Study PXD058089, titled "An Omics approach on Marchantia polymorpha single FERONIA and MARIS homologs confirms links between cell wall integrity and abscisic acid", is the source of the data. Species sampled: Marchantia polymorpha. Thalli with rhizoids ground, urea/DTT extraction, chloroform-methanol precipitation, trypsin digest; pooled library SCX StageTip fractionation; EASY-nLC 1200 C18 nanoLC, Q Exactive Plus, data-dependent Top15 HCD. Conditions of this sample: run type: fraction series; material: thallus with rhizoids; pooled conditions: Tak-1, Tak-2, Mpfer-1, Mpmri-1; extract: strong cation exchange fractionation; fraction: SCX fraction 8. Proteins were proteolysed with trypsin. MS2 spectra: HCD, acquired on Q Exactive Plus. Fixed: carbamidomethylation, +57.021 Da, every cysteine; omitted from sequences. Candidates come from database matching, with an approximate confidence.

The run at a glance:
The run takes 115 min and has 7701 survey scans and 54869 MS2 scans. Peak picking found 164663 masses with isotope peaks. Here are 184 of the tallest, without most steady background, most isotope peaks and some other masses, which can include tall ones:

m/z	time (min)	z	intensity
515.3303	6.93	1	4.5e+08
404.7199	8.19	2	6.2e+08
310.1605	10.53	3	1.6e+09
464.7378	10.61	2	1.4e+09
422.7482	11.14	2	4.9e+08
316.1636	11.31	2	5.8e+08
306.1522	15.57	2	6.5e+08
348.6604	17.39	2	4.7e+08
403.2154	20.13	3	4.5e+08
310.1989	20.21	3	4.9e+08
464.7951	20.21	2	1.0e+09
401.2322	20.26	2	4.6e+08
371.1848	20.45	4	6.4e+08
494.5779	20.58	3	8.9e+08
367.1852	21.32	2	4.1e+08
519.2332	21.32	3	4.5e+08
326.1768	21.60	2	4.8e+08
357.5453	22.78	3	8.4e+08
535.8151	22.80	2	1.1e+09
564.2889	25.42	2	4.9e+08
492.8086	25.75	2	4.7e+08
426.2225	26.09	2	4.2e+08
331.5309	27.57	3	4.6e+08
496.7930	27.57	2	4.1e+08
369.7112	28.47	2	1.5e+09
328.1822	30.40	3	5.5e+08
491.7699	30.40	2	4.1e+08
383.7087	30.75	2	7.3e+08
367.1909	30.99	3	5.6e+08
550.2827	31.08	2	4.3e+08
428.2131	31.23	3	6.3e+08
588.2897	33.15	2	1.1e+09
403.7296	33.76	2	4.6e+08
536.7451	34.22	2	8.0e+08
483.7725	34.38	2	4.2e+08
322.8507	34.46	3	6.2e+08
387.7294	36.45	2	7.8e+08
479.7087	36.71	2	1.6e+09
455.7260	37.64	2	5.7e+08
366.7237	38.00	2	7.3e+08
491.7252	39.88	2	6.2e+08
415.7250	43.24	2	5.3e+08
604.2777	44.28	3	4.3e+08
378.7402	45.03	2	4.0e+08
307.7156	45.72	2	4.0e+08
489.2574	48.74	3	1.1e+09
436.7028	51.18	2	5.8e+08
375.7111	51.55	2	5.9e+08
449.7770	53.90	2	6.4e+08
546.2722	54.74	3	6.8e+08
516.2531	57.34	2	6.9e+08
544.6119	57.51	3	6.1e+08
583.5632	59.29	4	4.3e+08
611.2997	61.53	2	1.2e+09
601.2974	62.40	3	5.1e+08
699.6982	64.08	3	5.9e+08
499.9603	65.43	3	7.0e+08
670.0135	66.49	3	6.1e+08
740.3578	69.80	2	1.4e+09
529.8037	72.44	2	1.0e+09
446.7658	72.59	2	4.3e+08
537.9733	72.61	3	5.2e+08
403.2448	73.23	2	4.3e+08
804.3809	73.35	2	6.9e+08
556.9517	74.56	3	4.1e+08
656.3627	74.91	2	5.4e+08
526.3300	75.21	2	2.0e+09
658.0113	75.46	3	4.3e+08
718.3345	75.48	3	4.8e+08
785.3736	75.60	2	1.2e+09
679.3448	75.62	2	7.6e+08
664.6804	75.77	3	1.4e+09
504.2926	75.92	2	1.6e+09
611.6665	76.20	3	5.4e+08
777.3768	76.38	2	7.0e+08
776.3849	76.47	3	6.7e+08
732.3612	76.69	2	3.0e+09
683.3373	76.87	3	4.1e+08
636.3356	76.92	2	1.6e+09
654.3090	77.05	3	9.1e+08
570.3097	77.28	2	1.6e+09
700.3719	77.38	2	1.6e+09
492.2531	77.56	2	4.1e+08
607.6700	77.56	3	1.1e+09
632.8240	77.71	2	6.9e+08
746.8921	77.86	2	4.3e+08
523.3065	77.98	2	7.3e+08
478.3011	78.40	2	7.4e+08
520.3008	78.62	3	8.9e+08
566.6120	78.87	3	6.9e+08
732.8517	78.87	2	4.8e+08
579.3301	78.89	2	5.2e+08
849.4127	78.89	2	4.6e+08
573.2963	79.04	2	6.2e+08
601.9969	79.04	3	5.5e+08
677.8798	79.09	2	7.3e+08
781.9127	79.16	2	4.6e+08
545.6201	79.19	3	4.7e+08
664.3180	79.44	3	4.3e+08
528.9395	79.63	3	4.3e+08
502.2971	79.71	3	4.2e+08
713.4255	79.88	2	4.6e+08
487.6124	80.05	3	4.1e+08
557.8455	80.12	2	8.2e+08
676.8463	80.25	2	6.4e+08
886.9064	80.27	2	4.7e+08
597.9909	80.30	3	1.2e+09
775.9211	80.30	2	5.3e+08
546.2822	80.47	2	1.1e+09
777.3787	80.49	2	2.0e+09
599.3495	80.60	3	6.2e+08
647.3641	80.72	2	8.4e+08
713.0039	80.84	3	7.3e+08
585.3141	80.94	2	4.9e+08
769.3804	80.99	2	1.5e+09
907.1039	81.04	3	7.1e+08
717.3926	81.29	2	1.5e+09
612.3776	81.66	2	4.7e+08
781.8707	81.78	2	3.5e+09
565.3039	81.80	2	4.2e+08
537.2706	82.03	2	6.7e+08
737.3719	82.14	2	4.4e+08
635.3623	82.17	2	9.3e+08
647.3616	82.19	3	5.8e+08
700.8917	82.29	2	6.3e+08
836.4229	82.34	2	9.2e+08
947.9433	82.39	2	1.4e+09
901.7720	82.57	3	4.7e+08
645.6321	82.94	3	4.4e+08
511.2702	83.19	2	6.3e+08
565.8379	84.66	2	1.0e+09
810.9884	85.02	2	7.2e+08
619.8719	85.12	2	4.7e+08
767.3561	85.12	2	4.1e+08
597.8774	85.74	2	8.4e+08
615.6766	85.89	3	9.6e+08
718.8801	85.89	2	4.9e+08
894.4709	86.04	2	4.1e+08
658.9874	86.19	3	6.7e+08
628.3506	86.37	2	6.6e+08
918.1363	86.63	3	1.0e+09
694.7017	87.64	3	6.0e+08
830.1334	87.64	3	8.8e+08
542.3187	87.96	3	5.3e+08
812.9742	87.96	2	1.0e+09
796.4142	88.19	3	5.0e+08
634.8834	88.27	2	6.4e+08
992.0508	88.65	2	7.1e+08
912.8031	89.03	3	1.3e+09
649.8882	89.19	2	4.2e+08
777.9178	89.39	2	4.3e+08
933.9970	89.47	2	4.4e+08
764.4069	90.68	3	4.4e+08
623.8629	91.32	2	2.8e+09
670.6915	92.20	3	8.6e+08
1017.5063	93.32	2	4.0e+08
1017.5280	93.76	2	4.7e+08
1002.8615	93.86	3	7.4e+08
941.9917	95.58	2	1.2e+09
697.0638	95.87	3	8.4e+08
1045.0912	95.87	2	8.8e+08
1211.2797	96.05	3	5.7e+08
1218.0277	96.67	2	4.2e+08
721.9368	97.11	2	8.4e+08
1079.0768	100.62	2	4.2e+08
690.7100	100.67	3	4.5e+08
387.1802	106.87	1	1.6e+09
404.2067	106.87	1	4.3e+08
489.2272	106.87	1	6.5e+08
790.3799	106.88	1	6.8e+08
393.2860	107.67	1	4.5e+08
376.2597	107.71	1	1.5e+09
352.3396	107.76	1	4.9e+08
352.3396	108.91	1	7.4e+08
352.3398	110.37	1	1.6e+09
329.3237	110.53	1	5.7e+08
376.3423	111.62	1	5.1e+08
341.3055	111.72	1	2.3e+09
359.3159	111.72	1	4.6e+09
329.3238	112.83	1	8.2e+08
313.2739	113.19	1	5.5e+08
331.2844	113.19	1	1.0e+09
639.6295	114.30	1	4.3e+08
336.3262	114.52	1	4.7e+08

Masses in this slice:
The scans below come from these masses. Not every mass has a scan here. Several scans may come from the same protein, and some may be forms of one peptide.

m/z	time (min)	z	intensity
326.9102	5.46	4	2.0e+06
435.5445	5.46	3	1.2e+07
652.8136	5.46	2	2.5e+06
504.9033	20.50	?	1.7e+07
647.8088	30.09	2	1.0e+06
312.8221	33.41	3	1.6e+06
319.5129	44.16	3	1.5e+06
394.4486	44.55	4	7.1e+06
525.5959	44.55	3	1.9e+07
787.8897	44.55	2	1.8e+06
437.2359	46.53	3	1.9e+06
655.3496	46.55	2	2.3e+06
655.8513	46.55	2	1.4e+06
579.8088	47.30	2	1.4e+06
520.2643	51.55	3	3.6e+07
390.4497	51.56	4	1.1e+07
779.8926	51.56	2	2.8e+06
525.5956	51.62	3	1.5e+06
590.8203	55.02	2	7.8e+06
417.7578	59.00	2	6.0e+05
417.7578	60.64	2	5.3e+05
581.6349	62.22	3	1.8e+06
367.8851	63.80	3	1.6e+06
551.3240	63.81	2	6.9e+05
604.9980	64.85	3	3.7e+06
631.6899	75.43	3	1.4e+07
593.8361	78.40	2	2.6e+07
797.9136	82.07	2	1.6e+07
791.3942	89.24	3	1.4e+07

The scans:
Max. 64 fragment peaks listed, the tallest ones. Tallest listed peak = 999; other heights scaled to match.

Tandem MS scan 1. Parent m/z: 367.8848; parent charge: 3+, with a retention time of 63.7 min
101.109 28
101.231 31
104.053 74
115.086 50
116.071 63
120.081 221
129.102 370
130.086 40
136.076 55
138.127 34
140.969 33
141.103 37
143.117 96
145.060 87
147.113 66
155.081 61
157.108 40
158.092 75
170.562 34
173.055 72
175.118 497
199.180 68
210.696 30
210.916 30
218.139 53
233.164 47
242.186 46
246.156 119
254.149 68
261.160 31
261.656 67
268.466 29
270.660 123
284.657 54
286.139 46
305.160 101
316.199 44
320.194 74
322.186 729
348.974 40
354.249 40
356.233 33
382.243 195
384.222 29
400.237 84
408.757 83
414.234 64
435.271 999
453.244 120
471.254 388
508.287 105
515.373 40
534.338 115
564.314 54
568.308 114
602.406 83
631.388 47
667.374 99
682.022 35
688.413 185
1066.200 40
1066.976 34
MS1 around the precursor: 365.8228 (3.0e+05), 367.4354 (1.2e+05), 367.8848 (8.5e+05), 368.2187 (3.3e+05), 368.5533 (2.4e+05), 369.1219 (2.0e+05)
Best candidate: DGIKGPVLFR (99%)
Fragment annotation:
- Imm-F, 120.08
- a2, 145.06
- GP internal, 155.08
- y1-H2O, 157.11
- y1-NH3, 158.09
- b2, 173.06
- y1, 175.12
- y3²⁺, 218.14
- LF-CO internal, 233.16
- IK internal, 242.19
- GPV internal, 254.15
- LF internal, 261.16
- b6²⁺, 284.66
- b3, 286.14
- y2-NH3, 305.16
- y5²⁺, 316.20
- y2, 322.19
- KGPV internal, 382.24
- y7²⁺, 408.76
- b4, 414.23
- y3, 435.27
- b5-H2O, 453.24
- b5, 471.25
- y4, 534.34
- b6, 568.31
- y5, 631.39
- b7, 667.37
- y6, 688.41

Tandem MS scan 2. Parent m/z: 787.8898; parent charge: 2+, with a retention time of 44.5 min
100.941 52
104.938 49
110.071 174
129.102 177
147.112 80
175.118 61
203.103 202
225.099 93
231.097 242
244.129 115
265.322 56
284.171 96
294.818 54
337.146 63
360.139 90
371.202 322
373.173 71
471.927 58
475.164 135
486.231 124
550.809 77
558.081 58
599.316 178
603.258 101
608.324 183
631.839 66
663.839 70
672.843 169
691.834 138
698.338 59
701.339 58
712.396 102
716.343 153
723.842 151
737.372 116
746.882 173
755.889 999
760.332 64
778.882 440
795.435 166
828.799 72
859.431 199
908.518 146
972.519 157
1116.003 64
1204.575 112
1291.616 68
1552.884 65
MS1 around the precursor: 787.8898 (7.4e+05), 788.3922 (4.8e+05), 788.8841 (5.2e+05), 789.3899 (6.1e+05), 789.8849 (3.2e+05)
Best candidate: TEEDKIM(+15.99)LLDSHK (99%)
Fragment annotation:
- Imm-H, 110.07
- y1-H2O, 129.10
- y1, 147.11
- a2, 203.10
- SH internal, 225.10
- b2, 231.10
- DK internal, 244.13
- y2, 284.17
- b3, 360.14
- y3, 371.20
- EDK internal, 373.17
- b4, 475.16
- y4, 486.23
- y9²⁺, 550.81
- y5, 599.32
- b5, 603.26
- y10²⁺, 608.32
- y11-H2O²⁺, 663.84
- y11²⁺, 672.84
- b6-H2O, 698.34
- y6, 712.40
- b6, 716.34
- y12²⁺, 737.37
- parent-CH4SO²⁺, 755.89
- parent-H2O²⁺, 778.88
- y7-CH4SO, 795.44
- y7, 859.43
- y8-CH4SO, 908.52
- y8, 972.52
- b10, 1204.58
- b11, 1291.62

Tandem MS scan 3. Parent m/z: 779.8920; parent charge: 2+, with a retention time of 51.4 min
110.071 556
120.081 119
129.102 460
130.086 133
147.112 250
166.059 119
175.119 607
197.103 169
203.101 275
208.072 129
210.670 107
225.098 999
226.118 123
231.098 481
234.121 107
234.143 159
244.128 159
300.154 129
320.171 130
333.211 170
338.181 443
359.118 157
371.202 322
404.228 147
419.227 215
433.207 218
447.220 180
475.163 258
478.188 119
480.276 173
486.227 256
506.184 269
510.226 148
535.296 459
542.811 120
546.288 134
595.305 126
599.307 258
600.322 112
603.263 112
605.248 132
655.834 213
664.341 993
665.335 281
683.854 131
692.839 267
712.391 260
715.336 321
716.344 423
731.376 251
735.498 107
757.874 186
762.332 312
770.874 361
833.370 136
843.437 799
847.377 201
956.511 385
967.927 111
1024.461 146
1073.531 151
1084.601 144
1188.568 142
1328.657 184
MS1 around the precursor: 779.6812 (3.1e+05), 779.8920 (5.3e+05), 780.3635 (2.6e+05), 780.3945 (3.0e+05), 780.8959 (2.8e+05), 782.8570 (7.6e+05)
Compared with scan 2, the neutral mass is about 16.00 Da lighter. Recurring here: scan 2's b4, b5, b6, y1, y3, y4, y5 and y6. Shifted by that mass, divided by the ion's charge: that scan's b10 to 1188.57, y7 to 843.44, y8 to 956.51, y9²⁺ to 542.81, y10²⁺ to 600.32.
Best candidate: TEEDKIMLLDSHK (99%)
Fragment annotation:
- Imm-H, 110.07
- y1-H2O, 129.10
- y1-NH3, 130.09
- y1, 147.11
- a2, 203.10
- b2, 231.10
- y3, 371.20
- b4, 475.16
- y4, 486.23
- y9²⁺, 542.81
- y5, 599.31
- y10²⁺, 600.32
- b5, 603.26
- y11-H2O²⁺, 655.83
- y6, 712.39
- b6, 716.34
- parent-H2O²⁺, 770.87
- y7, 843.44
- b7, 847.38
- y8, 956.51
- b9, 1073.53
- y9, 1084.60
- b10, 1188.57
- y11, 1328.66

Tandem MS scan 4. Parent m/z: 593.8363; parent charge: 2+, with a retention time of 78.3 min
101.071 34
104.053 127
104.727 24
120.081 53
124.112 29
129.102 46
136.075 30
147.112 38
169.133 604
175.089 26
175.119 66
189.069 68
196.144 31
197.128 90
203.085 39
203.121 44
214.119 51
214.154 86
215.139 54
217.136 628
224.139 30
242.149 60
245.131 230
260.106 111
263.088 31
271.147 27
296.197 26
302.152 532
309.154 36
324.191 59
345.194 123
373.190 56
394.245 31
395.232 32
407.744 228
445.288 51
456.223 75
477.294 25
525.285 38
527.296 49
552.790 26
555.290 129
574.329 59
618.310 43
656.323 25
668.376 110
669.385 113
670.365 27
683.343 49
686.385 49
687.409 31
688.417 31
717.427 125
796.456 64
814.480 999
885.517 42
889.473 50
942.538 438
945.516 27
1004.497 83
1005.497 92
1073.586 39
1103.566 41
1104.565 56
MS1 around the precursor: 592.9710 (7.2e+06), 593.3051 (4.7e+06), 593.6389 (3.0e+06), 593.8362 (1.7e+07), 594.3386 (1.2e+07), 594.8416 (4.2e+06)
Best candidate: LMGAPPNFVIK (99%)
Fragment annotation:
- Imm-M, 104.05
- Imm-F, 120.08
- y1-H2O, 129.10
- y1, 147.11
- MG internal, 189.07
- a2, 217.14
- b2, 245.13
- MGA internal, 260.11
- b3, 302.15
- PPN internal, 309.15
- a4, 345.19
- b4, 373.19
- y7²⁺, 407.74
- PPNF internal, 456.22
- PPNFV internal, 555.29
- PPNFVI internal, 668.38
- y6, 717.43
- y7, 814.48
- y8, 885.52
- y9, 942.54
- y10, 1073.59

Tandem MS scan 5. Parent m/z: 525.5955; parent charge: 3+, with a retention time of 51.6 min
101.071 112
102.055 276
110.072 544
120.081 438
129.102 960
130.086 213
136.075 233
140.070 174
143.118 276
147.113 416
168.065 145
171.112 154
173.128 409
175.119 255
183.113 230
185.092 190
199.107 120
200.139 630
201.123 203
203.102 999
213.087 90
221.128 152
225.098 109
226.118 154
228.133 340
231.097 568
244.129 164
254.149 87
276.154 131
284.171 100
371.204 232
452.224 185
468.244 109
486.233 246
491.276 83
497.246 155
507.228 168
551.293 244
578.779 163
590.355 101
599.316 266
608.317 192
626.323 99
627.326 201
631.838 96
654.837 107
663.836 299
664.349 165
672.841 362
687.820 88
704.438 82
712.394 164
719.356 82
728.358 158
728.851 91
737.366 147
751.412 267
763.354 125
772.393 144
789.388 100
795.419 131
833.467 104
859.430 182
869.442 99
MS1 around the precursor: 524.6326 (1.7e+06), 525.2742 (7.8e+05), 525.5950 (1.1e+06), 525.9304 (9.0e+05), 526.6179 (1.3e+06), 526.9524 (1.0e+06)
The same neutral mass as scan 2, in a different charge state, but 7 min later. Recurring here: that scan's y3, y4, y5, y6, y7, y10²⁺, y11²⁺ and y12²⁺.
Best candidate: TEEDKIM(+15.99)LLDSHK (99%)
Fragment annotation:
- Imm-E, 102.06
- Imm-H, 110.07
- y1-H2O, 129.10
- y1-NH3, 130.09
- y1, 147.11
- a2, 203.10
- b2-H2O, 213.09
- b2, 231.10
- y2, 284.17
- y3, 371.20
- y4, 486.23
- y5, 599.32
- y10²⁺, 608.32
- y11-H2O²⁺, 663.84
- y11²⁺, 672.84
- y6, 712.39
- y12-H2O²⁺, 728.36
- y12-NH3²⁺, 728.85
- y12²⁺, 737.37
- y7, 859.43

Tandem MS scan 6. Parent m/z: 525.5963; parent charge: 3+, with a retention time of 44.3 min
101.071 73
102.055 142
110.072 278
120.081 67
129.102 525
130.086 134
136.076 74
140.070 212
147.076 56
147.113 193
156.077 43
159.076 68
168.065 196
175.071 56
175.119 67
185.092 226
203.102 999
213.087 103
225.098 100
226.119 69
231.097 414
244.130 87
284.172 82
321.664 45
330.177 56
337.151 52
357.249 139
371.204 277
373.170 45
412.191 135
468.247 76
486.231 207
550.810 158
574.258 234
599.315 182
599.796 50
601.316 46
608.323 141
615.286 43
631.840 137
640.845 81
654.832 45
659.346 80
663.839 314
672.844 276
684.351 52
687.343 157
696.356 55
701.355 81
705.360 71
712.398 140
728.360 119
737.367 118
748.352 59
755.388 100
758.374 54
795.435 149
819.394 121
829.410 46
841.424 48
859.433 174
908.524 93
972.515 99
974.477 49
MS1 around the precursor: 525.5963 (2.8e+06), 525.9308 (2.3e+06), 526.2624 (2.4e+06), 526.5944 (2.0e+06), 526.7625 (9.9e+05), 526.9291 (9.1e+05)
Same neutral mass as scan 2, at another charge and at about the same time. Shared peaks include that scan's y5, y6, y7, y8, y9²⁺, y10²⁺, y11²⁺ and y12²⁺.
Best candidate: TEEDKIM(+15.99)LLDSHK (99%)
Fragment annotation:
- Imm-E, 102.06
- Imm-H, 110.07
- y1-H2O, 129.10
- y1-NH3, 130.09
- y1, 147.11
- a2, 203.10
- b2-H2O, 213.09
- SH internal, 225.10
- b2, 231.10
- DK internal, 244.13
- y2, 284.17
- y3, 371.20
- EDK internal, 373.17
- y4, 486.23
- y9²⁺, 550.81
- y5, 599.32
- y10²⁺, 608.32
- y11-CH4SO²⁺, 640.85
- y11-H2O²⁺, 663.84
- y11²⁺, 672.84
- y6, 712.40
- y12-H2O²⁺, 728.36
- y12²⁺, 737.37
- y7-CH4SO, 795.44
- y7-H2O, 841.42
- y7, 859.43
- y8-CH4SO, 908.52
- y8, 972.52
Likely also present: SRSENLAAM(+15.99)EDPLK, charge 3, m/z 526.26; its peaks: y3 357.25, b5 574.26, y5 601.32, b6 687.34, y6 748.35, b7 758.37, y7 819.39, b8 829.41

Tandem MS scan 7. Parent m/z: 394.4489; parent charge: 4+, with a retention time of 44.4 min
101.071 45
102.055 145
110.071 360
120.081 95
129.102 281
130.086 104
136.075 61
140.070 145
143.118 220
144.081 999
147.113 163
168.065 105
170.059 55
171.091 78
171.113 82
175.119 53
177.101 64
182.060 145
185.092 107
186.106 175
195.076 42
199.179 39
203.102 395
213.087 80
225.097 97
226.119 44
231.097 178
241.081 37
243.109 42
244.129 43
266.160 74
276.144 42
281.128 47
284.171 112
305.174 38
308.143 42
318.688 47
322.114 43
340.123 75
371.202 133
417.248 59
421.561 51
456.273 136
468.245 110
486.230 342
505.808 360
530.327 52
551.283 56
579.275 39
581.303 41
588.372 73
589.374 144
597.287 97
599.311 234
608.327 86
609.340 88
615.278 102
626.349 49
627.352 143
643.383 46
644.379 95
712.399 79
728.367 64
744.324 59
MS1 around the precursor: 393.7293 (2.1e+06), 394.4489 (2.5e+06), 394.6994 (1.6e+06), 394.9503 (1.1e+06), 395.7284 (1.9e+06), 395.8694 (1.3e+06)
Same neutral mass as scan 6, in a different charge state and at about the same time. Shared peaks include scan 6's b2, y1, y2, y3, y4, y5, y6 and y10²⁺.
Best candidate: TEEDKIM(+15.99)LLDSHK (99%)
Fragment annotation:
- Imm-E, 102.06
- Imm-H, 110.07
- y1-H2O, 129.10
- y1-NH3, 130.09
- y1, 147.11
- y3-H2O²⁺, 177.10
- y3²⁺, 186.11
- a2, 203.10
- b2-H2O, 213.09
- b2, 231.10
- y2-H2O, 266.16
- y2, 284.17
- DSH-H2O internal, 322.11
- DSH internal, 340.12
- y3, 371.20
- y4, 486.23
- y5-H2O, 581.30
- y5, 599.31
- y10²⁺, 608.33
- y6, 712.40
- y12-H2O²⁺, 728.37

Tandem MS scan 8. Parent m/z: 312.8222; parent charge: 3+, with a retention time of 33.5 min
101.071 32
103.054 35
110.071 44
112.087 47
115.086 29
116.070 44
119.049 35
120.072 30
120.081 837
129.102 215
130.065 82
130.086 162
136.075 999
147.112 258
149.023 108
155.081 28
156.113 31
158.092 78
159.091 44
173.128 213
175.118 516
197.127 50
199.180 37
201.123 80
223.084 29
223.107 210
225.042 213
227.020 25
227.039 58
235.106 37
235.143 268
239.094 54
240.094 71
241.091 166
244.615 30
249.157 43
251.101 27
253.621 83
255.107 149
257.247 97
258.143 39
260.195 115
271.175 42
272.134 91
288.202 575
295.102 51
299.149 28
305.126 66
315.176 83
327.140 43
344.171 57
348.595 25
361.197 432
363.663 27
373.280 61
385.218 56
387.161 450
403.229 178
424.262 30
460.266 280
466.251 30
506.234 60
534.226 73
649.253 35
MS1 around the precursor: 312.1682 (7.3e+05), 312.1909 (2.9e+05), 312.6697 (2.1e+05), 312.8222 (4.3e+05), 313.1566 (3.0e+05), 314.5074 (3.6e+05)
Best candidate: DRDFDIR (98%)
Fragment annotation:
- Imm-R-NH3, 112.09
- Imm-F, 120.08
- y1-NH3, 158.09
- y1, 175.12
- b2-NH3, 255.11
- y2-NH3, 271.18
- b2, 272.13
- y2, 288.20
- y3-H2O, 385.22
- b3, 387.16
- y3, 403.23
- a4, 506.23
- b4, 534.23
- b5, 649.25

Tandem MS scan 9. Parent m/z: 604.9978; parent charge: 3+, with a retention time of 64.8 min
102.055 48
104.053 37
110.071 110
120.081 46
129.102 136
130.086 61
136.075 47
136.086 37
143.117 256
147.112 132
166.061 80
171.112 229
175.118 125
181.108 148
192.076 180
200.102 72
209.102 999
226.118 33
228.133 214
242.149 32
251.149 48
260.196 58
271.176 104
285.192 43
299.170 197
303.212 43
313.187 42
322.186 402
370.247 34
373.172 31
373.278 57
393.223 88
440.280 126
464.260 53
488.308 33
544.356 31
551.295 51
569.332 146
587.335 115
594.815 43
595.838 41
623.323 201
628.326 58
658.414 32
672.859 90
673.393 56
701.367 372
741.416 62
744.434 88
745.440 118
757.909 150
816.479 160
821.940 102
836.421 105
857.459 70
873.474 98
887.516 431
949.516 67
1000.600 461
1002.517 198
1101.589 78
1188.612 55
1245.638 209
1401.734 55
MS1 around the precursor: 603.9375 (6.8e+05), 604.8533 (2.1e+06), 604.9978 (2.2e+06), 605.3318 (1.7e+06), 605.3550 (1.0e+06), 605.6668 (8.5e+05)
Best candidate: VAGAIGVGSVEEAEQIKR (99%)
Fragment annotation:
- Imm-E, 102.06
- a2, 143.12
- b2, 171.11
- y1, 175.12
- AGA internal, 200.10
- b3, 228.13
- GAI internal, 242.15
- a4, 271.18
- b4, 299.17
- y2, 303.21
- AGAI internal, 313.19
- QIK internal, 370.25
- GSVE internal, 373.17
- y4, 544.36
- y9²⁺, 551.30
- y10²⁺, 594.82
- y11²⁺, 623.32
- y12²⁺, 672.86
- y5, 673.39
- y13²⁺, 701.37
- y6, 744.43
- y14²⁺, 757.91
- y16²⁺, 821.94
- y17²⁺, 857.46
- y7, 873.47
- y8, 1002.52
- y9, 1101.59
- y10, 1188.61
- y11, 1245.64
- y13, 1401.73

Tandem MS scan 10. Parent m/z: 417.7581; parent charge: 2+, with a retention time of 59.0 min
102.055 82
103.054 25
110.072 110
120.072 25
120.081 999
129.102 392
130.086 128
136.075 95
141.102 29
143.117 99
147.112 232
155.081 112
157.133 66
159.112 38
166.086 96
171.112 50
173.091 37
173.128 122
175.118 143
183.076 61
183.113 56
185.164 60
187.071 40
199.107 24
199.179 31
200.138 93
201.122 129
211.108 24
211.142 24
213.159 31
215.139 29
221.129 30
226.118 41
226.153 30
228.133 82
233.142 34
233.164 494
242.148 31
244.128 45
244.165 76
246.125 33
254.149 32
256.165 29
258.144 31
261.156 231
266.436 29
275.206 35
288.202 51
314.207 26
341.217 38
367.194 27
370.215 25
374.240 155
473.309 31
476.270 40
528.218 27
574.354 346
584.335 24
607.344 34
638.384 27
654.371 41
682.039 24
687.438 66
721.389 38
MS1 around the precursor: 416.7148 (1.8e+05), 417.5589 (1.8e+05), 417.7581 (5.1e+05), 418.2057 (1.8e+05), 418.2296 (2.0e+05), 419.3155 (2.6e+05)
Best candidate: FLTVLNK (98%)
Fragment annotation:
- Imm-F, 120.08
- y1-H2O, 129.10
- y1-NH3, 130.09
- y1, 147.11
- TV-CO internal, 173.13
- TV-H2O internal, 183.11
- VL-CO internal, 185.16
- LN-CO internal, 200.14
- TV internal, 201.12
- VL internal, 213.16
- LT internal, 215.14
- LN internal, 228.13
- a2, 233.16
- y2-NH3, 244.13
- b2, 261.16
- LTV internal, 314.21
- y3, 374.24
- y4, 473.31
- b5, 574.35
- y6, 687.44

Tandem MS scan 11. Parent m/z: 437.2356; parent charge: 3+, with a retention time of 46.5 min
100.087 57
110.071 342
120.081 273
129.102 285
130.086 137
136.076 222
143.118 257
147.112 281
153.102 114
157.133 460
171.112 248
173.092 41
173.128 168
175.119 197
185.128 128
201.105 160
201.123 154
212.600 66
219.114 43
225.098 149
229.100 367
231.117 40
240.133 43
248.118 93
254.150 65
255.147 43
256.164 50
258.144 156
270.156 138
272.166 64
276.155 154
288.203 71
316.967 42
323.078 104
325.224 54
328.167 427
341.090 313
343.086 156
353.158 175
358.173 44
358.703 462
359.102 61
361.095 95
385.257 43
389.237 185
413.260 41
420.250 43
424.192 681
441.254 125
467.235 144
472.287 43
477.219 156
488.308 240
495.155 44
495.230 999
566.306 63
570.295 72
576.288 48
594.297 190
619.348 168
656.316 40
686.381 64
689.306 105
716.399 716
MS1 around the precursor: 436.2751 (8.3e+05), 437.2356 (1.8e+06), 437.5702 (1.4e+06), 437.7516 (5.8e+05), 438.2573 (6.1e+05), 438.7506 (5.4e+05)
Best candidate: HSQAAVPMVIEK (99%)
Fragment annotation:
- Imm-H, 110.07
- y1-H2O, 129.10
- y1-NH3, 130.09
- AV-CO internal, 143.12
- y1, 147.11
- AV internal, 171.11
- PM-CO internal, 201.11
- b4²⁺, 212.60
- b2, 225.10
- PM internal, 229.10
- MV internal, 231.12
- b5²⁺, 248.12
- y2-H2O, 258.14
- y2, 276.16
- VPM internal, 328.17
- b3, 353.16
- SQAA internal, 358.17
- y6²⁺, 358.70
- y3, 389.24
- b4, 424.19
- PMVI internal, 441.25
- a5, 467.24
- b5-H2O, 477.22
- y4, 488.31
- b5, 495.23
- a6, 566.31
- PMVIE internal, 570.30
- b6-H2O, 576.29
- b6, 594.30
- y5, 619.35
- y6, 716.40

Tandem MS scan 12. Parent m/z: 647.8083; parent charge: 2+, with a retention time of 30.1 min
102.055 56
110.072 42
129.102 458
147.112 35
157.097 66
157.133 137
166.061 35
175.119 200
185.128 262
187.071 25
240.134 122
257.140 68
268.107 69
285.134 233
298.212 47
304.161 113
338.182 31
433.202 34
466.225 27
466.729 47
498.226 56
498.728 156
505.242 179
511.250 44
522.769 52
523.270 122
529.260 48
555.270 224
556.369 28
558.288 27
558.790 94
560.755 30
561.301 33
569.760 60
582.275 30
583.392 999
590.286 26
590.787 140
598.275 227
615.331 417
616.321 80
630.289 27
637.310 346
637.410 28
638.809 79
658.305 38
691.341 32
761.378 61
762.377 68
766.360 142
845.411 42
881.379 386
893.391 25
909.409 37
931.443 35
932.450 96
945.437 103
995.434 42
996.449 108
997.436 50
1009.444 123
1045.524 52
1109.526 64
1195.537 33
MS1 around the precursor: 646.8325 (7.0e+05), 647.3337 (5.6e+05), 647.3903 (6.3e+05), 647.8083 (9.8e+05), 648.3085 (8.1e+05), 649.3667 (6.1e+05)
Best candidate: VGEKDEPAMYR (99%)
Fragment annotation:
- Imm-E, 102.06
- a2, 129.10
- b2, 157.10
- y1, 175.12
- y2, 338.18
- y8²⁺, 505.24
- b5-H2O, 511.25
- b5, 529.26
- b10²⁺, 560.76
- y9²⁺, 569.76
- y10²⁺, 598.28
- y5, 637.31
- parent-H2O²⁺, 638.81
- b6, 658.31
- y6, 766.36
- y7, 881.38
- y10, 1195.54

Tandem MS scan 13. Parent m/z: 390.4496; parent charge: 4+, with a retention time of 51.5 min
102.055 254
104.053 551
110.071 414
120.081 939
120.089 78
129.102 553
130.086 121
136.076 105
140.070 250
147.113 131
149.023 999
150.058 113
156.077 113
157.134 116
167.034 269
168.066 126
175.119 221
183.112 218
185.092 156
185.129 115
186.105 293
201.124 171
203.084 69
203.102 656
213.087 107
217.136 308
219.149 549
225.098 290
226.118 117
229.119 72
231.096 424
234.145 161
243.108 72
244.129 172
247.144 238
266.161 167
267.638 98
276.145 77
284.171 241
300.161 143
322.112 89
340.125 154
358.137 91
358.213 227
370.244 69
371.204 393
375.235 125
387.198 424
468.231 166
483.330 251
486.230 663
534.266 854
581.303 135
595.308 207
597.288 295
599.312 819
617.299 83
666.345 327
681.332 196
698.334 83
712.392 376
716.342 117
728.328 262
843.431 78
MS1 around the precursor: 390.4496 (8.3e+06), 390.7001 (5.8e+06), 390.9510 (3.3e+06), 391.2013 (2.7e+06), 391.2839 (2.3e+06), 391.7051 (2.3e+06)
Same neutral mass as scan 3, at another charge and at about the same time. Shared peaks include that scan's b2, b6, y1, y3, y4, y5, y6 and y7.
Best candidate: TEEDKIMLLDSHK (99%)
Fragment annotation:
- Imm-E, 102.06
- Imm-M, 104.05
- Imm-H, 110.07
- y1-H2O, 129.10
- y1-NH3, 130.09
- y1, 147.11
- y3²⁺, 186.11
- a2, 203.10
- b2-H2O, 213.09
- b2, 231.10
- y2-H2O, 266.16
- y2, 284.17
- y5²⁺, 300.16
- DSH-H2O internal, 322.11
- DSH internal, 340.13
- IML internal, 358.21
- y3, 371.20
- y4, 486.23
- y5-H2O, 581.30
- y5, 599.31
- b6-H2O, 698.33
- y6, 712.39
- b6, 716.34
- y7, 843.43

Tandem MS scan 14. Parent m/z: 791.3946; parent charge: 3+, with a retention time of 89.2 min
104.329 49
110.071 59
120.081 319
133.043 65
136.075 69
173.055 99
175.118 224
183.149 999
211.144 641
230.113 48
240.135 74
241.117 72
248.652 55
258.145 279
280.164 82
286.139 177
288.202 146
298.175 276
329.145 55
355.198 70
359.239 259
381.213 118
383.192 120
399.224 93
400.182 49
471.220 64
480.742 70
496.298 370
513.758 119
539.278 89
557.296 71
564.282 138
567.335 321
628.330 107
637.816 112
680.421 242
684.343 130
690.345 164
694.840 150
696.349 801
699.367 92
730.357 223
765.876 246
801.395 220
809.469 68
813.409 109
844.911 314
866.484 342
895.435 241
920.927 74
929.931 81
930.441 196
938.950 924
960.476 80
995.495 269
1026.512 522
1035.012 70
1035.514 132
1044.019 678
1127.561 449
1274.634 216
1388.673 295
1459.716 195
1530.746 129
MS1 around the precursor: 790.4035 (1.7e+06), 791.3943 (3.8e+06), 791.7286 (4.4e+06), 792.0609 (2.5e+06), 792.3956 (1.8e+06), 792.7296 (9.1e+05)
Best candidate: N(+0.98)GIPLSTSAAANFTCGELAHALR (98%)
Fragment annotation:
- Imm-H, 110.07
- Imm-F, 120.08
- Imm-C(cam), 133.04
- b2, 173.06
- y1, 175.12
- IP-CO internal, 183.15
- IP internal, 211.14
- SAA internal, 230.11
- y4²⁺, 248.65
- a3, 258.15
- PLS-H2O internal, 280.16
- b3, 286.14
- y2, 288.20
- PLS internal, 298.18
- a4, 355.20
- y3, 359.24
- b4, 383.19
- PLST internal, 399.22
- y4, 496.30
- y9²⁺, 513.76
- y10²⁺, 564.28
- y5, 567.34
- y11²⁺, 637.82
- y6, 680.42
- y12²⁺, 694.84
- y20³⁺, 696.35
- y13²⁺, 730.36
- y14²⁺, 765.88
- y15²⁺, 801.40
- y7, 809.47
- y16²⁺, 844.91
- y8, 866.48
- y17²⁺, 895.44
- y18-NH3²⁺, 930.44
- y18²⁺, 938.95
- y19²⁺, 995.50
- y9, 1026.51
- y20-H2O²⁺, 1035.01
- y20-NH3²⁺, 1035.51
- y20²⁺, 1044.02
- y10, 1127.56
- y11, 1274.63
- y12, 1388.67
- y13, 1459.72
- y14, 1530.75

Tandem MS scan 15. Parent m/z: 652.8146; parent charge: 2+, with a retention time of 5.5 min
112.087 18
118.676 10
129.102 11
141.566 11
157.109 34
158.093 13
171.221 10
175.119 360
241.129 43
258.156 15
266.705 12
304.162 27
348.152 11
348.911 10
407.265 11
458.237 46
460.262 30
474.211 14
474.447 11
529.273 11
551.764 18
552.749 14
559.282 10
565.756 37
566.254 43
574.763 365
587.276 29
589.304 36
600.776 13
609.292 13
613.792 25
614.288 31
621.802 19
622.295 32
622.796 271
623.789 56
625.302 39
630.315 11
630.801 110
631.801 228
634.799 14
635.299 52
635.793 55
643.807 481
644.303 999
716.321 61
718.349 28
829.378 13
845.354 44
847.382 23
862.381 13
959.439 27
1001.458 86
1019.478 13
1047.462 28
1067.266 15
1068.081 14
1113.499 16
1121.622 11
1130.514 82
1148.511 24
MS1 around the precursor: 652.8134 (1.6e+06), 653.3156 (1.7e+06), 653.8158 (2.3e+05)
Best candidate: TRAEEEERER (99%)
Fragment annotation:
- Imm-R-NH3, 112.09
- y1-H2O, 157.11
- y1-NH3, 158.09
- y1, 175.12
- b2-NH3, 241.13
- b2, 258.16
- y2, 304.16
- b4, 458.24
- y3, 460.26
- a5, 559.28
- b9²⁺, 565.76
- b9²⁺ 13C, 566.25
- b5, 587.28
- y4, 589.30
- parent-H2O²⁺, 643.81
- parent-NH3²⁺, 644.30
- b6, 716.32
- y5, 718.35
- y6-H2O, 829.38
- b7, 845.35
- y6, 847.38
- b8, 1001.46
- y8, 1047.46
- b9-NH3, 1113.50
- b9, 1130.51

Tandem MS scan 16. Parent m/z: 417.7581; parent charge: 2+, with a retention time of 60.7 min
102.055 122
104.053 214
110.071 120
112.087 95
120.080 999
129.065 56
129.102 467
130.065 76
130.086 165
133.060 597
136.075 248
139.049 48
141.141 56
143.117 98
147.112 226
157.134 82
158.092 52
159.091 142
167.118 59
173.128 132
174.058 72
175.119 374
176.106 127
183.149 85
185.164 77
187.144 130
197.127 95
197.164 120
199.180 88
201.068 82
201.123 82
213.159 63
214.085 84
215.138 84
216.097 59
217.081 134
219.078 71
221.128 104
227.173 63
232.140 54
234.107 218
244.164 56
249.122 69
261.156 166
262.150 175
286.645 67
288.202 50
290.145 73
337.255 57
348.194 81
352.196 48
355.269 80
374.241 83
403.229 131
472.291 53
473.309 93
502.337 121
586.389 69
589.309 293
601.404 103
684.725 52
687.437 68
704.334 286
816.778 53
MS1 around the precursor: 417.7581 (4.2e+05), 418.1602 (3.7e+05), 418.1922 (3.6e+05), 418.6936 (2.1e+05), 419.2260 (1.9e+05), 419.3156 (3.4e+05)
The same precursor as scan 10, but 2 min later. Shared peaks include scan 10's b2, y1, y3, y4 and y6.
Best candidate: FLTVLNK (80%)
Fragment annotation:
- Imm-F, 120.08
- y1-H2O, 129.10
- y1-NH3, 130.09
- y1, 147.11
- b2, 261.16
- y3, 374.24
- y4, 473.31
- y6, 687.44

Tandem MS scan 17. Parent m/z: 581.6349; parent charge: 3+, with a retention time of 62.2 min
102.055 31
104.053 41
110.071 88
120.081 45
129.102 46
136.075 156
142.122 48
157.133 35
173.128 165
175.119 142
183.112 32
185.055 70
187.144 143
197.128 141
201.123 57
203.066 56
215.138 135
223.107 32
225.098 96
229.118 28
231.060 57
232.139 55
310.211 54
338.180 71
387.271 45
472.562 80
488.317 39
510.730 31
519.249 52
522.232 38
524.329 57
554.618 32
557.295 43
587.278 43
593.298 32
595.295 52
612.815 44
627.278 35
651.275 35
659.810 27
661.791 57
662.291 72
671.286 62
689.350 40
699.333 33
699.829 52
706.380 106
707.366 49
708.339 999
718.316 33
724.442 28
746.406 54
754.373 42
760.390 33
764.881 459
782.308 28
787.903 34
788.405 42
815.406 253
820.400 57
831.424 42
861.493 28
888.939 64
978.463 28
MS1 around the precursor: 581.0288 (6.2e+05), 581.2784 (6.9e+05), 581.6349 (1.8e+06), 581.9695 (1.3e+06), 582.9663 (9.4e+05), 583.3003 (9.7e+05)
Best candidate: LTLPERDGDEETVIR (99%)
Fragment annotation:
- Imm-E, 102.06
- TV-CO internal, 173.13
- y1, 175.12
- TV-H2O internal, 183.11
- a2, 187.14
- b2-H2O, 197.13
- TV internal, 201.12
- b2, 215.14
- b3-H2O, 310.21
- y3, 387.27
- y12³⁺, 472.56
- y4, 488.32
- y10²⁺, 595.30
- y11²⁺, 659.81
- y12-H2O²⁺, 699.33
- y12-NH3²⁺, 699.83
- y12²⁺, 708.34
- y6, 746.41
- y13²⁺, 764.88
- y14²⁺, 815.41

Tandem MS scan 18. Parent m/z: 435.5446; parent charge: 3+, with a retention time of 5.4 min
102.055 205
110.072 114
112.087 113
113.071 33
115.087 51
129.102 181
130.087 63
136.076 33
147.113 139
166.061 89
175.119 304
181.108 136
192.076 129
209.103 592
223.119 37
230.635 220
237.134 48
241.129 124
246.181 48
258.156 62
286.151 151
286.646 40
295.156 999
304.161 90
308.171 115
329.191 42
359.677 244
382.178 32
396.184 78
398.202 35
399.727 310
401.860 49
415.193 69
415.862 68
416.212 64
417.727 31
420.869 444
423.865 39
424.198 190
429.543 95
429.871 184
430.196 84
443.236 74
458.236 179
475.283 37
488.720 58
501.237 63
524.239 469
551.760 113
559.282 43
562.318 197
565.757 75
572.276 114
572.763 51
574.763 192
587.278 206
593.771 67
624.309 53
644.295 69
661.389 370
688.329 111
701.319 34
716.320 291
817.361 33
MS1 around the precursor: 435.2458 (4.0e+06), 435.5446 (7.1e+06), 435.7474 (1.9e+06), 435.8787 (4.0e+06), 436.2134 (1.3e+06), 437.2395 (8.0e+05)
The same neutral mass as scan 15, at another charge and at about the same time. The peaks in common include that scan's b2, b4, b5, b6, b9²⁺, y1 and y2.
Best candidate: TRAEEEERER (99%)
Fragment annotation:
- Imm-E, 102.06
- Imm-R-NH3, 112.09
- y1, 175.12
- y3²⁺, 230.64
- b2-NH3, 241.13
- b2, 258.16
- y2-H2O, 286.15
- y4-NH3²⁺, 286.65
- y4²⁺, 295.16
- y2, 304.16
- b3, 329.19
- y5²⁺, 359.68
- y9³⁺, 401.86
- y6-H2O²⁺, 415.19
- y6²⁺, 424.20
- parent-H2O³⁺, 429.54
- parent-NH3³⁺, 429.87
- y3-NH3, 443.24
- b4, 458.24
- y7²⁺, 488.72
- b8²⁺, 501.24
- y8²⁺, 524.24
- a5, 559.28
- b9²⁺, 565.76
- y4-NH3, 572.28
- b5, 587.28
- y9-NH3²⁺, 593.77
- a6, 688.33
- y5-NH3, 701.32
- b6, 716.32
Likely also present: AHVSTQVK, charge 2, m/z 435.25; its peaks: y1 147.11, b2 209.10, y2 246.18, b3 308.17, y4 475.28, y5 562.32, b6 624.31, y6 661.39

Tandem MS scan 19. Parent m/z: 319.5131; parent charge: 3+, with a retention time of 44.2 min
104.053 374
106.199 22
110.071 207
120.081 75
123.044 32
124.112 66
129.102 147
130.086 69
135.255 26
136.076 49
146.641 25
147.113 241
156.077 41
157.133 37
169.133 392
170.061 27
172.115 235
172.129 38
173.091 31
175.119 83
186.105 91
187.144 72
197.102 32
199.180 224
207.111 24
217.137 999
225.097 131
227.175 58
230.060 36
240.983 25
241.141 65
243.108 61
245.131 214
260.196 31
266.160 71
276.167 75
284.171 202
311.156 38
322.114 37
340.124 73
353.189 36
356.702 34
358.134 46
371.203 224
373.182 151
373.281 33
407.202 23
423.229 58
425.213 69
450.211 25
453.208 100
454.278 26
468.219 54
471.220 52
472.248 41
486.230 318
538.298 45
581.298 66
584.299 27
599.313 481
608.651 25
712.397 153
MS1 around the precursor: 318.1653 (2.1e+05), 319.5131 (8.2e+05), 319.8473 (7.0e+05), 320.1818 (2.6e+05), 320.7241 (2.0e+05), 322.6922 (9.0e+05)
Compared with scan 13, this peptide measures about 602.25 Da lighter. Shared peaks include that scan's y1, y2, y3, y3²⁺, y4, y5 and y6.
Best candidate: IMLLDSHK (99%)
Fragment annotation:
- Imm-M, 104.05
- Imm-H, 110.07
- y1-H2O, 129.10
- y1-NH3, 130.09
- y1, 147.11
- y3²⁺, 186.11
- SH-CO internal, 197.10
- LL-CO internal, 199.18
- a2, 217.14
- SH internal, 225.10
- LL internal, 227.18
- b2, 245.13
- y2-H2O, 266.16
- y2, 284.17
- DSH-H2O internal, 322.11
- DSH internal, 340.12
- y3-H2O, 353.19
- y6²⁺, 356.70
- y3, 371.20
- LDSH internal, 453.21
- y4-H2O, 468.22
- y4, 486.23
- y5-H2O, 581.30
- y5, 599.31
- y6, 712.40

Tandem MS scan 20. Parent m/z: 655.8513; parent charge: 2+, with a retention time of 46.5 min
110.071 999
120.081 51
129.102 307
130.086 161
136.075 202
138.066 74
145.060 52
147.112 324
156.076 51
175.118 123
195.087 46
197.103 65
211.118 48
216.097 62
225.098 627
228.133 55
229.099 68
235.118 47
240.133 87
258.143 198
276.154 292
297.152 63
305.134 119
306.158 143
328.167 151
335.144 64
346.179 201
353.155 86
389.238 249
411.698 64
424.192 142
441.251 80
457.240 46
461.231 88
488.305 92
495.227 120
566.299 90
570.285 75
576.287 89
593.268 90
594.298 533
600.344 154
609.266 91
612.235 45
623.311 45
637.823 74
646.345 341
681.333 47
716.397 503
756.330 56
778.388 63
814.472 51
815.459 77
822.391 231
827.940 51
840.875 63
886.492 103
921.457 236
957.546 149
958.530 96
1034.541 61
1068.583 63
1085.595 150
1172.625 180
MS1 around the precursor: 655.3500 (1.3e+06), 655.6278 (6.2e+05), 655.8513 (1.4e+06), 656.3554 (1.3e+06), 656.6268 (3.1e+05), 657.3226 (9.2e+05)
Best candidate: HSQAAVPMVIEK at M+1 (99%)
Fragment annotation:
- Imm-H, 110.07
- y1-H2O, 129.10
- y1-NH3, 130.09
- y1, 147.11
- a2, 197.10
- SQ internal, 216.10
- b2, 225.10
- PM internal, 229.10
- y2-H2O, 258.14
- y2, 276.15
- VPM internal, 328.17
- b3-H2O, 335.14
- b7²⁺, 346.18
- b3, 353.16
- y3, 389.24
- b8²⁺, 411.70
- b4, 424.19
- PMVI internal, 441.25
- b9²⁺, 461.23
- y4, 488.31
- b5, 495.23
- a6, 566.30
- b6-H2O, 576.29
- b6, 594.30
- parent-H2O²⁺, 646.35
- y6, 716.40
- y7, 815.46
- b8, 822.39
- y8, 886.49
- b9, 921.46
- y9, 957.55
- b10, 1034.54
- y10, 1085.60
- y11, 1172.63

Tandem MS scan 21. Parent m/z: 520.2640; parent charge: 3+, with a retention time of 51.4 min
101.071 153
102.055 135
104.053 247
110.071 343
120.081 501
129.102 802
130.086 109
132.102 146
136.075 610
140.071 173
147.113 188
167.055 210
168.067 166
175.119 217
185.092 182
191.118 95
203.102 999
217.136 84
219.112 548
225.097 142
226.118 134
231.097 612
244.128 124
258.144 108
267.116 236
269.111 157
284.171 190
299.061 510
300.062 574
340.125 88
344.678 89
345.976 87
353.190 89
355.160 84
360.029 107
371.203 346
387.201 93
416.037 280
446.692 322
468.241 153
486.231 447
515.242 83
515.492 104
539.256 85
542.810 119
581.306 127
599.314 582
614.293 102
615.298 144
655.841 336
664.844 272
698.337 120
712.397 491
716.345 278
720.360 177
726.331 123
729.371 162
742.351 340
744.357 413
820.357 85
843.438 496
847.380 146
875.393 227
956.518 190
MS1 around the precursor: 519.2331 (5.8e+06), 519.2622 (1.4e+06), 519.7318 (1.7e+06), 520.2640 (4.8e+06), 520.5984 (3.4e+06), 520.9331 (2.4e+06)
The same neutral mass as scan 3, at another charge and at about the same time. Shared peaks include scan 3's y1, y3, y4, y5, y6, y7, y8 and y9²⁺.
Best candidate: TEEDKIMLLDSHK (99%)
Fragment annotation:
- Imm-E, 102.06
- Imm-M, 104.05
- Imm-H, 110.07
- y1-H2O, 129.10
- y1-NH3, 130.09
- y1, 147.11
- a2, 203.10
- SH internal, 225.10
- b2, 231.10
- DK internal, 244.13
- y2, 284.17
- DSH internal, 340.13
- y3-H2O, 353.19
- y3, 371.20
- y4, 486.23
- y9²⁺, 542.81
- y5-H2O, 581.31
- y5, 599.31
- y11-H2O²⁺, 655.84
- y11²⁺, 664.84
- b6-H2O, 698.34
- y6, 712.40
- b6, 716.35
- y12-H2O²⁺, 720.36
- y12²⁺, 729.37
- y7, 843.44
- b7, 847.38
- y8, 956.52

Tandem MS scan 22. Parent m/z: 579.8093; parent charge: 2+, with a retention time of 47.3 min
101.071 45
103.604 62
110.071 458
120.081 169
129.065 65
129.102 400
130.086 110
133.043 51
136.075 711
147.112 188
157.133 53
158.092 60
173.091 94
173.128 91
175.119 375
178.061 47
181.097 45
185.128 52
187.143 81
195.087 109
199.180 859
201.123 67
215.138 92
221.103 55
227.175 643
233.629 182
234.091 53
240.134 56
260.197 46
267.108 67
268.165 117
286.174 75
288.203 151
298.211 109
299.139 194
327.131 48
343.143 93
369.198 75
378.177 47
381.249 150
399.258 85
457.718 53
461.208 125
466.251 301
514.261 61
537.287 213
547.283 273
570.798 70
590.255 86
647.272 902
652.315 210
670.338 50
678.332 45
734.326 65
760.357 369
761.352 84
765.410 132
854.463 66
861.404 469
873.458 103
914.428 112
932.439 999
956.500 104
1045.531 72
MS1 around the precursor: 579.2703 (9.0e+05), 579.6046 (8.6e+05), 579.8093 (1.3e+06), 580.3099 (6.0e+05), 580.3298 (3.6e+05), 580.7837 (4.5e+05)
Best candidate: LLATIGENGDR (99%)
Fragment annotation:
- LA-CO internal, 157.13
- y1-NH3, 158.09
- AT internal, 173.09
- y1, 175.12
- LA internal, 185.13
- TI-CO internal, 187.14
- a2, 199.18
- TI internal, 215.14
- b2, 227.18
- LAT-H2O internal, 268.17
- LAT internal, 286.17
- b3, 298.21
- b4-H2O, 381.25
- b4, 399.26
- y9-H2O²⁺, 457.72
- y4, 461.21
- y10-H2O²⁺, 514.26
- parent-H2O²⁺, 570.80
- y5, 590.26
- y6, 647.27
- y7, 760.36
- y8, 861.40
- y9-H2O, 914.43
- y9, 932.44
- y10, 1045.53

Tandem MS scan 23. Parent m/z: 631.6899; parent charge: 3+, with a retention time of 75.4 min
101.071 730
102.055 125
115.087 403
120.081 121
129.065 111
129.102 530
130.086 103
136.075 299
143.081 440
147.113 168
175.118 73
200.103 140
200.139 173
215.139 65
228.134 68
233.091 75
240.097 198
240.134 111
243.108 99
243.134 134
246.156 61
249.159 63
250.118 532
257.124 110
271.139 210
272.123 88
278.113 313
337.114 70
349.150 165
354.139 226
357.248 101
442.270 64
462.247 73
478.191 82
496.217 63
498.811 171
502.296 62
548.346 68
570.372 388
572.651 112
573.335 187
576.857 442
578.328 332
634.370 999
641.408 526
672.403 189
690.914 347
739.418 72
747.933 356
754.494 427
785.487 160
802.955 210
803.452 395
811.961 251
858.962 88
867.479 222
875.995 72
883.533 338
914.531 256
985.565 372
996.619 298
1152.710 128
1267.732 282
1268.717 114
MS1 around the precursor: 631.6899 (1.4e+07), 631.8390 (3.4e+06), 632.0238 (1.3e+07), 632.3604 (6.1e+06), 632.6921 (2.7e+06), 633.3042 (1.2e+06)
Best candidate: AAQQNLN(+0.98)GVLELAGRPIK (99%)
Fragment annotation:
- Imm-Q, 101.07
- Imm-E, 102.06
- a2, 115.09
- AG internal, 129.07
- y1-H2O, 129.10
- y1-NH3, 130.09
- b2, 143.08
- y1, 147.11
- AQ internal, 200.10
- NL-CO internal, 200.14
- LE-CO internal, 215.14
- NL internal, 228.13
- QN internal, 243.11
- LE internal, 243.13
- QQ internal, 257.12
- b3, 271.14
- N(+0.98)GV internal, 272.12
- y3, 357.25
- y8²⁺, 442.27
- b5-NH3, 496.22
- y9²⁺, 498.81
- y10²⁺, 548.35
- y5, 570.37
- y11²⁺, 576.86
- y12²⁺, 634.37
- y6, 641.41
- y13²⁺, 690.91
- y14-NH3²⁺, 739.42
- y14²⁺, 747.93
- y7, 754.49
- y15-H2O²⁺, 802.96
- y15-NH3²⁺, 803.45
- y15²⁺, 811.96
- y16-NH3²⁺, 867.48
- y16²⁺, 876.00
- y8, 883.53
- y9, 996.62
- y11, 1152.71
- y12, 1267.73

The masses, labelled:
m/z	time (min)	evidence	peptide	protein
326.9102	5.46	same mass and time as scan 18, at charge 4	TRAEEEERER	RRM domain-containing protein (A0A176WBZ5)
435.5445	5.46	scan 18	TRAEEEERER	RRM domain-containing protein (A0A176WBZ5)
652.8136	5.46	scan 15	TRAEEEERER	RRM domain-containing protein (A0A176WBZ5)
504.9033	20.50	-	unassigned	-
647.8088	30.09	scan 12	VGEKDEPAMYR	Dolichyl-diphosphooligosaccharide--protein glycosyltransferase 48 kDa subunit (A0AAF6AK28)
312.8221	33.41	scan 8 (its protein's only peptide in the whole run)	DRDFDIR	RRM domain-containing protein (A0AAF6BZK4) (rests on one peptide)
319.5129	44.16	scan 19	IMLLDSHK	Proteasome subunit beta (A0A176WC47)
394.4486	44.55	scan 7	TEEDKIM(+15.99)LLDSHK	Proteasome subunit beta (A0A176WC47)
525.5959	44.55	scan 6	TEEDKIM(+15.99)LLDSHK	Proteasome subunit beta (A0A176WC47)
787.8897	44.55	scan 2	TEEDKIM(+15.99)LLDSHK	Proteasome subunit beta (A0A176WC47)
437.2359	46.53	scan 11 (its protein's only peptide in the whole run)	HSQAAVPMVIEK	Uncharacterized protein (A0A176VFA8) (rests on one peptide)
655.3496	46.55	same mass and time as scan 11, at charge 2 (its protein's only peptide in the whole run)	HSQAAVPMVIEK	Uncharacterized protein (A0A176VFA8) (rests on one peptide)
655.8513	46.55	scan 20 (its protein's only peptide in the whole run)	HSQAAVPMVIEK at M+1	Uncharacterized protein (A0A176VFA8) (rests on one peptide)
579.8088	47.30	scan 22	LLATIGENGDR	Proteasome subunit beta (A0A176WC47)
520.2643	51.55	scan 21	TEEDKIMLLDSHK	Proteasome subunit beta (A0A176WC47)
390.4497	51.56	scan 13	TEEDKIMLLDSHK	Proteasome subunit beta (A0A176WC47)
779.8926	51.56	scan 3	TEEDKIMLLDSHK	Proteasome subunit beta (A0A176WC47)
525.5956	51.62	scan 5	TEEDKIM(+15.99)LLDSHK	Proteasome subunit beta (A0A176WC47)
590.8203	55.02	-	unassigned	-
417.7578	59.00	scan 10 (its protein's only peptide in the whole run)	FLTVLNK	DUF676 domain-containing protein (A0A176WML4) (rests on one peptide)
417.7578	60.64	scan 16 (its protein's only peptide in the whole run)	FLTVLNK (uncertain)	DUF676 domain-containing protein (A0A176WML4), if the peptide is right (rests on one peptide)
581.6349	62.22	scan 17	LTLPERDGDEETVIR	CUE domain-containing protein (A0A176VWQ8)
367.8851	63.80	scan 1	DGIKGPVLFR	Dolichyl-diphosphooligosaccharide--protein glycosyltransferase 48 kDa subunit (A0AAF6AK28)
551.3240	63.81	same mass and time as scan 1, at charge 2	DGIKGPVLFR	Dolichyl-diphosphooligosaccharide--protein glycosyltransferase 48 kDa subunit (A0AAF6AK28)
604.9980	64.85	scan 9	VAGAIGVGSVEEAEQIKR	CUE domain-containing protein (A0A176VWQ8)
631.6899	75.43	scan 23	AAQQNLN(+0.98)GVLELAGRPIK	RRM domain-containing protein (A0A176WBZ5)
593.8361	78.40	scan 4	LMGAPPNFVIK	Proteasome subunit beta (A0A176WC47)
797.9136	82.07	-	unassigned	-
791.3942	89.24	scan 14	N(+0.98)GIPLSTSAAANFTCGELAHALR	Proteasome subunit beta (A0A176WC47)

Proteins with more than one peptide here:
- Scans 1 and 12: 2 peptides of Dolichyl-diphosphooligosaccharide--protein glycosyltransferase 48 kDa subunit (Mp_1g00830, A0AAF6AK28). These scans cover residues 177-186 and 302-312 of its 437 residues.
- Scans 2, 3, 4, 5, 6, 7, 13, 14, 19, 21 and 22: 5 peptides of Proteasome subunit beta (AXG93_402s1200, A0A176WC47). These scans cover residues 30-53, 71-93 and 170-180 of its 219 residues.
- Scans 9 and 17: 2 peptides of CUE domain-containing protein (AXG93_1420s1070, A0A176VWQ8). These scans cover residues 573-587 and 1014-1031 of its 1119 residues.
- Scans 15, 18 and 23: 2 peptides of RRM domain-containing protein (AXG93_2121s1280, A0A176WBZ5). These scans cover residues 57-66 and 426-443 of its 680 residues.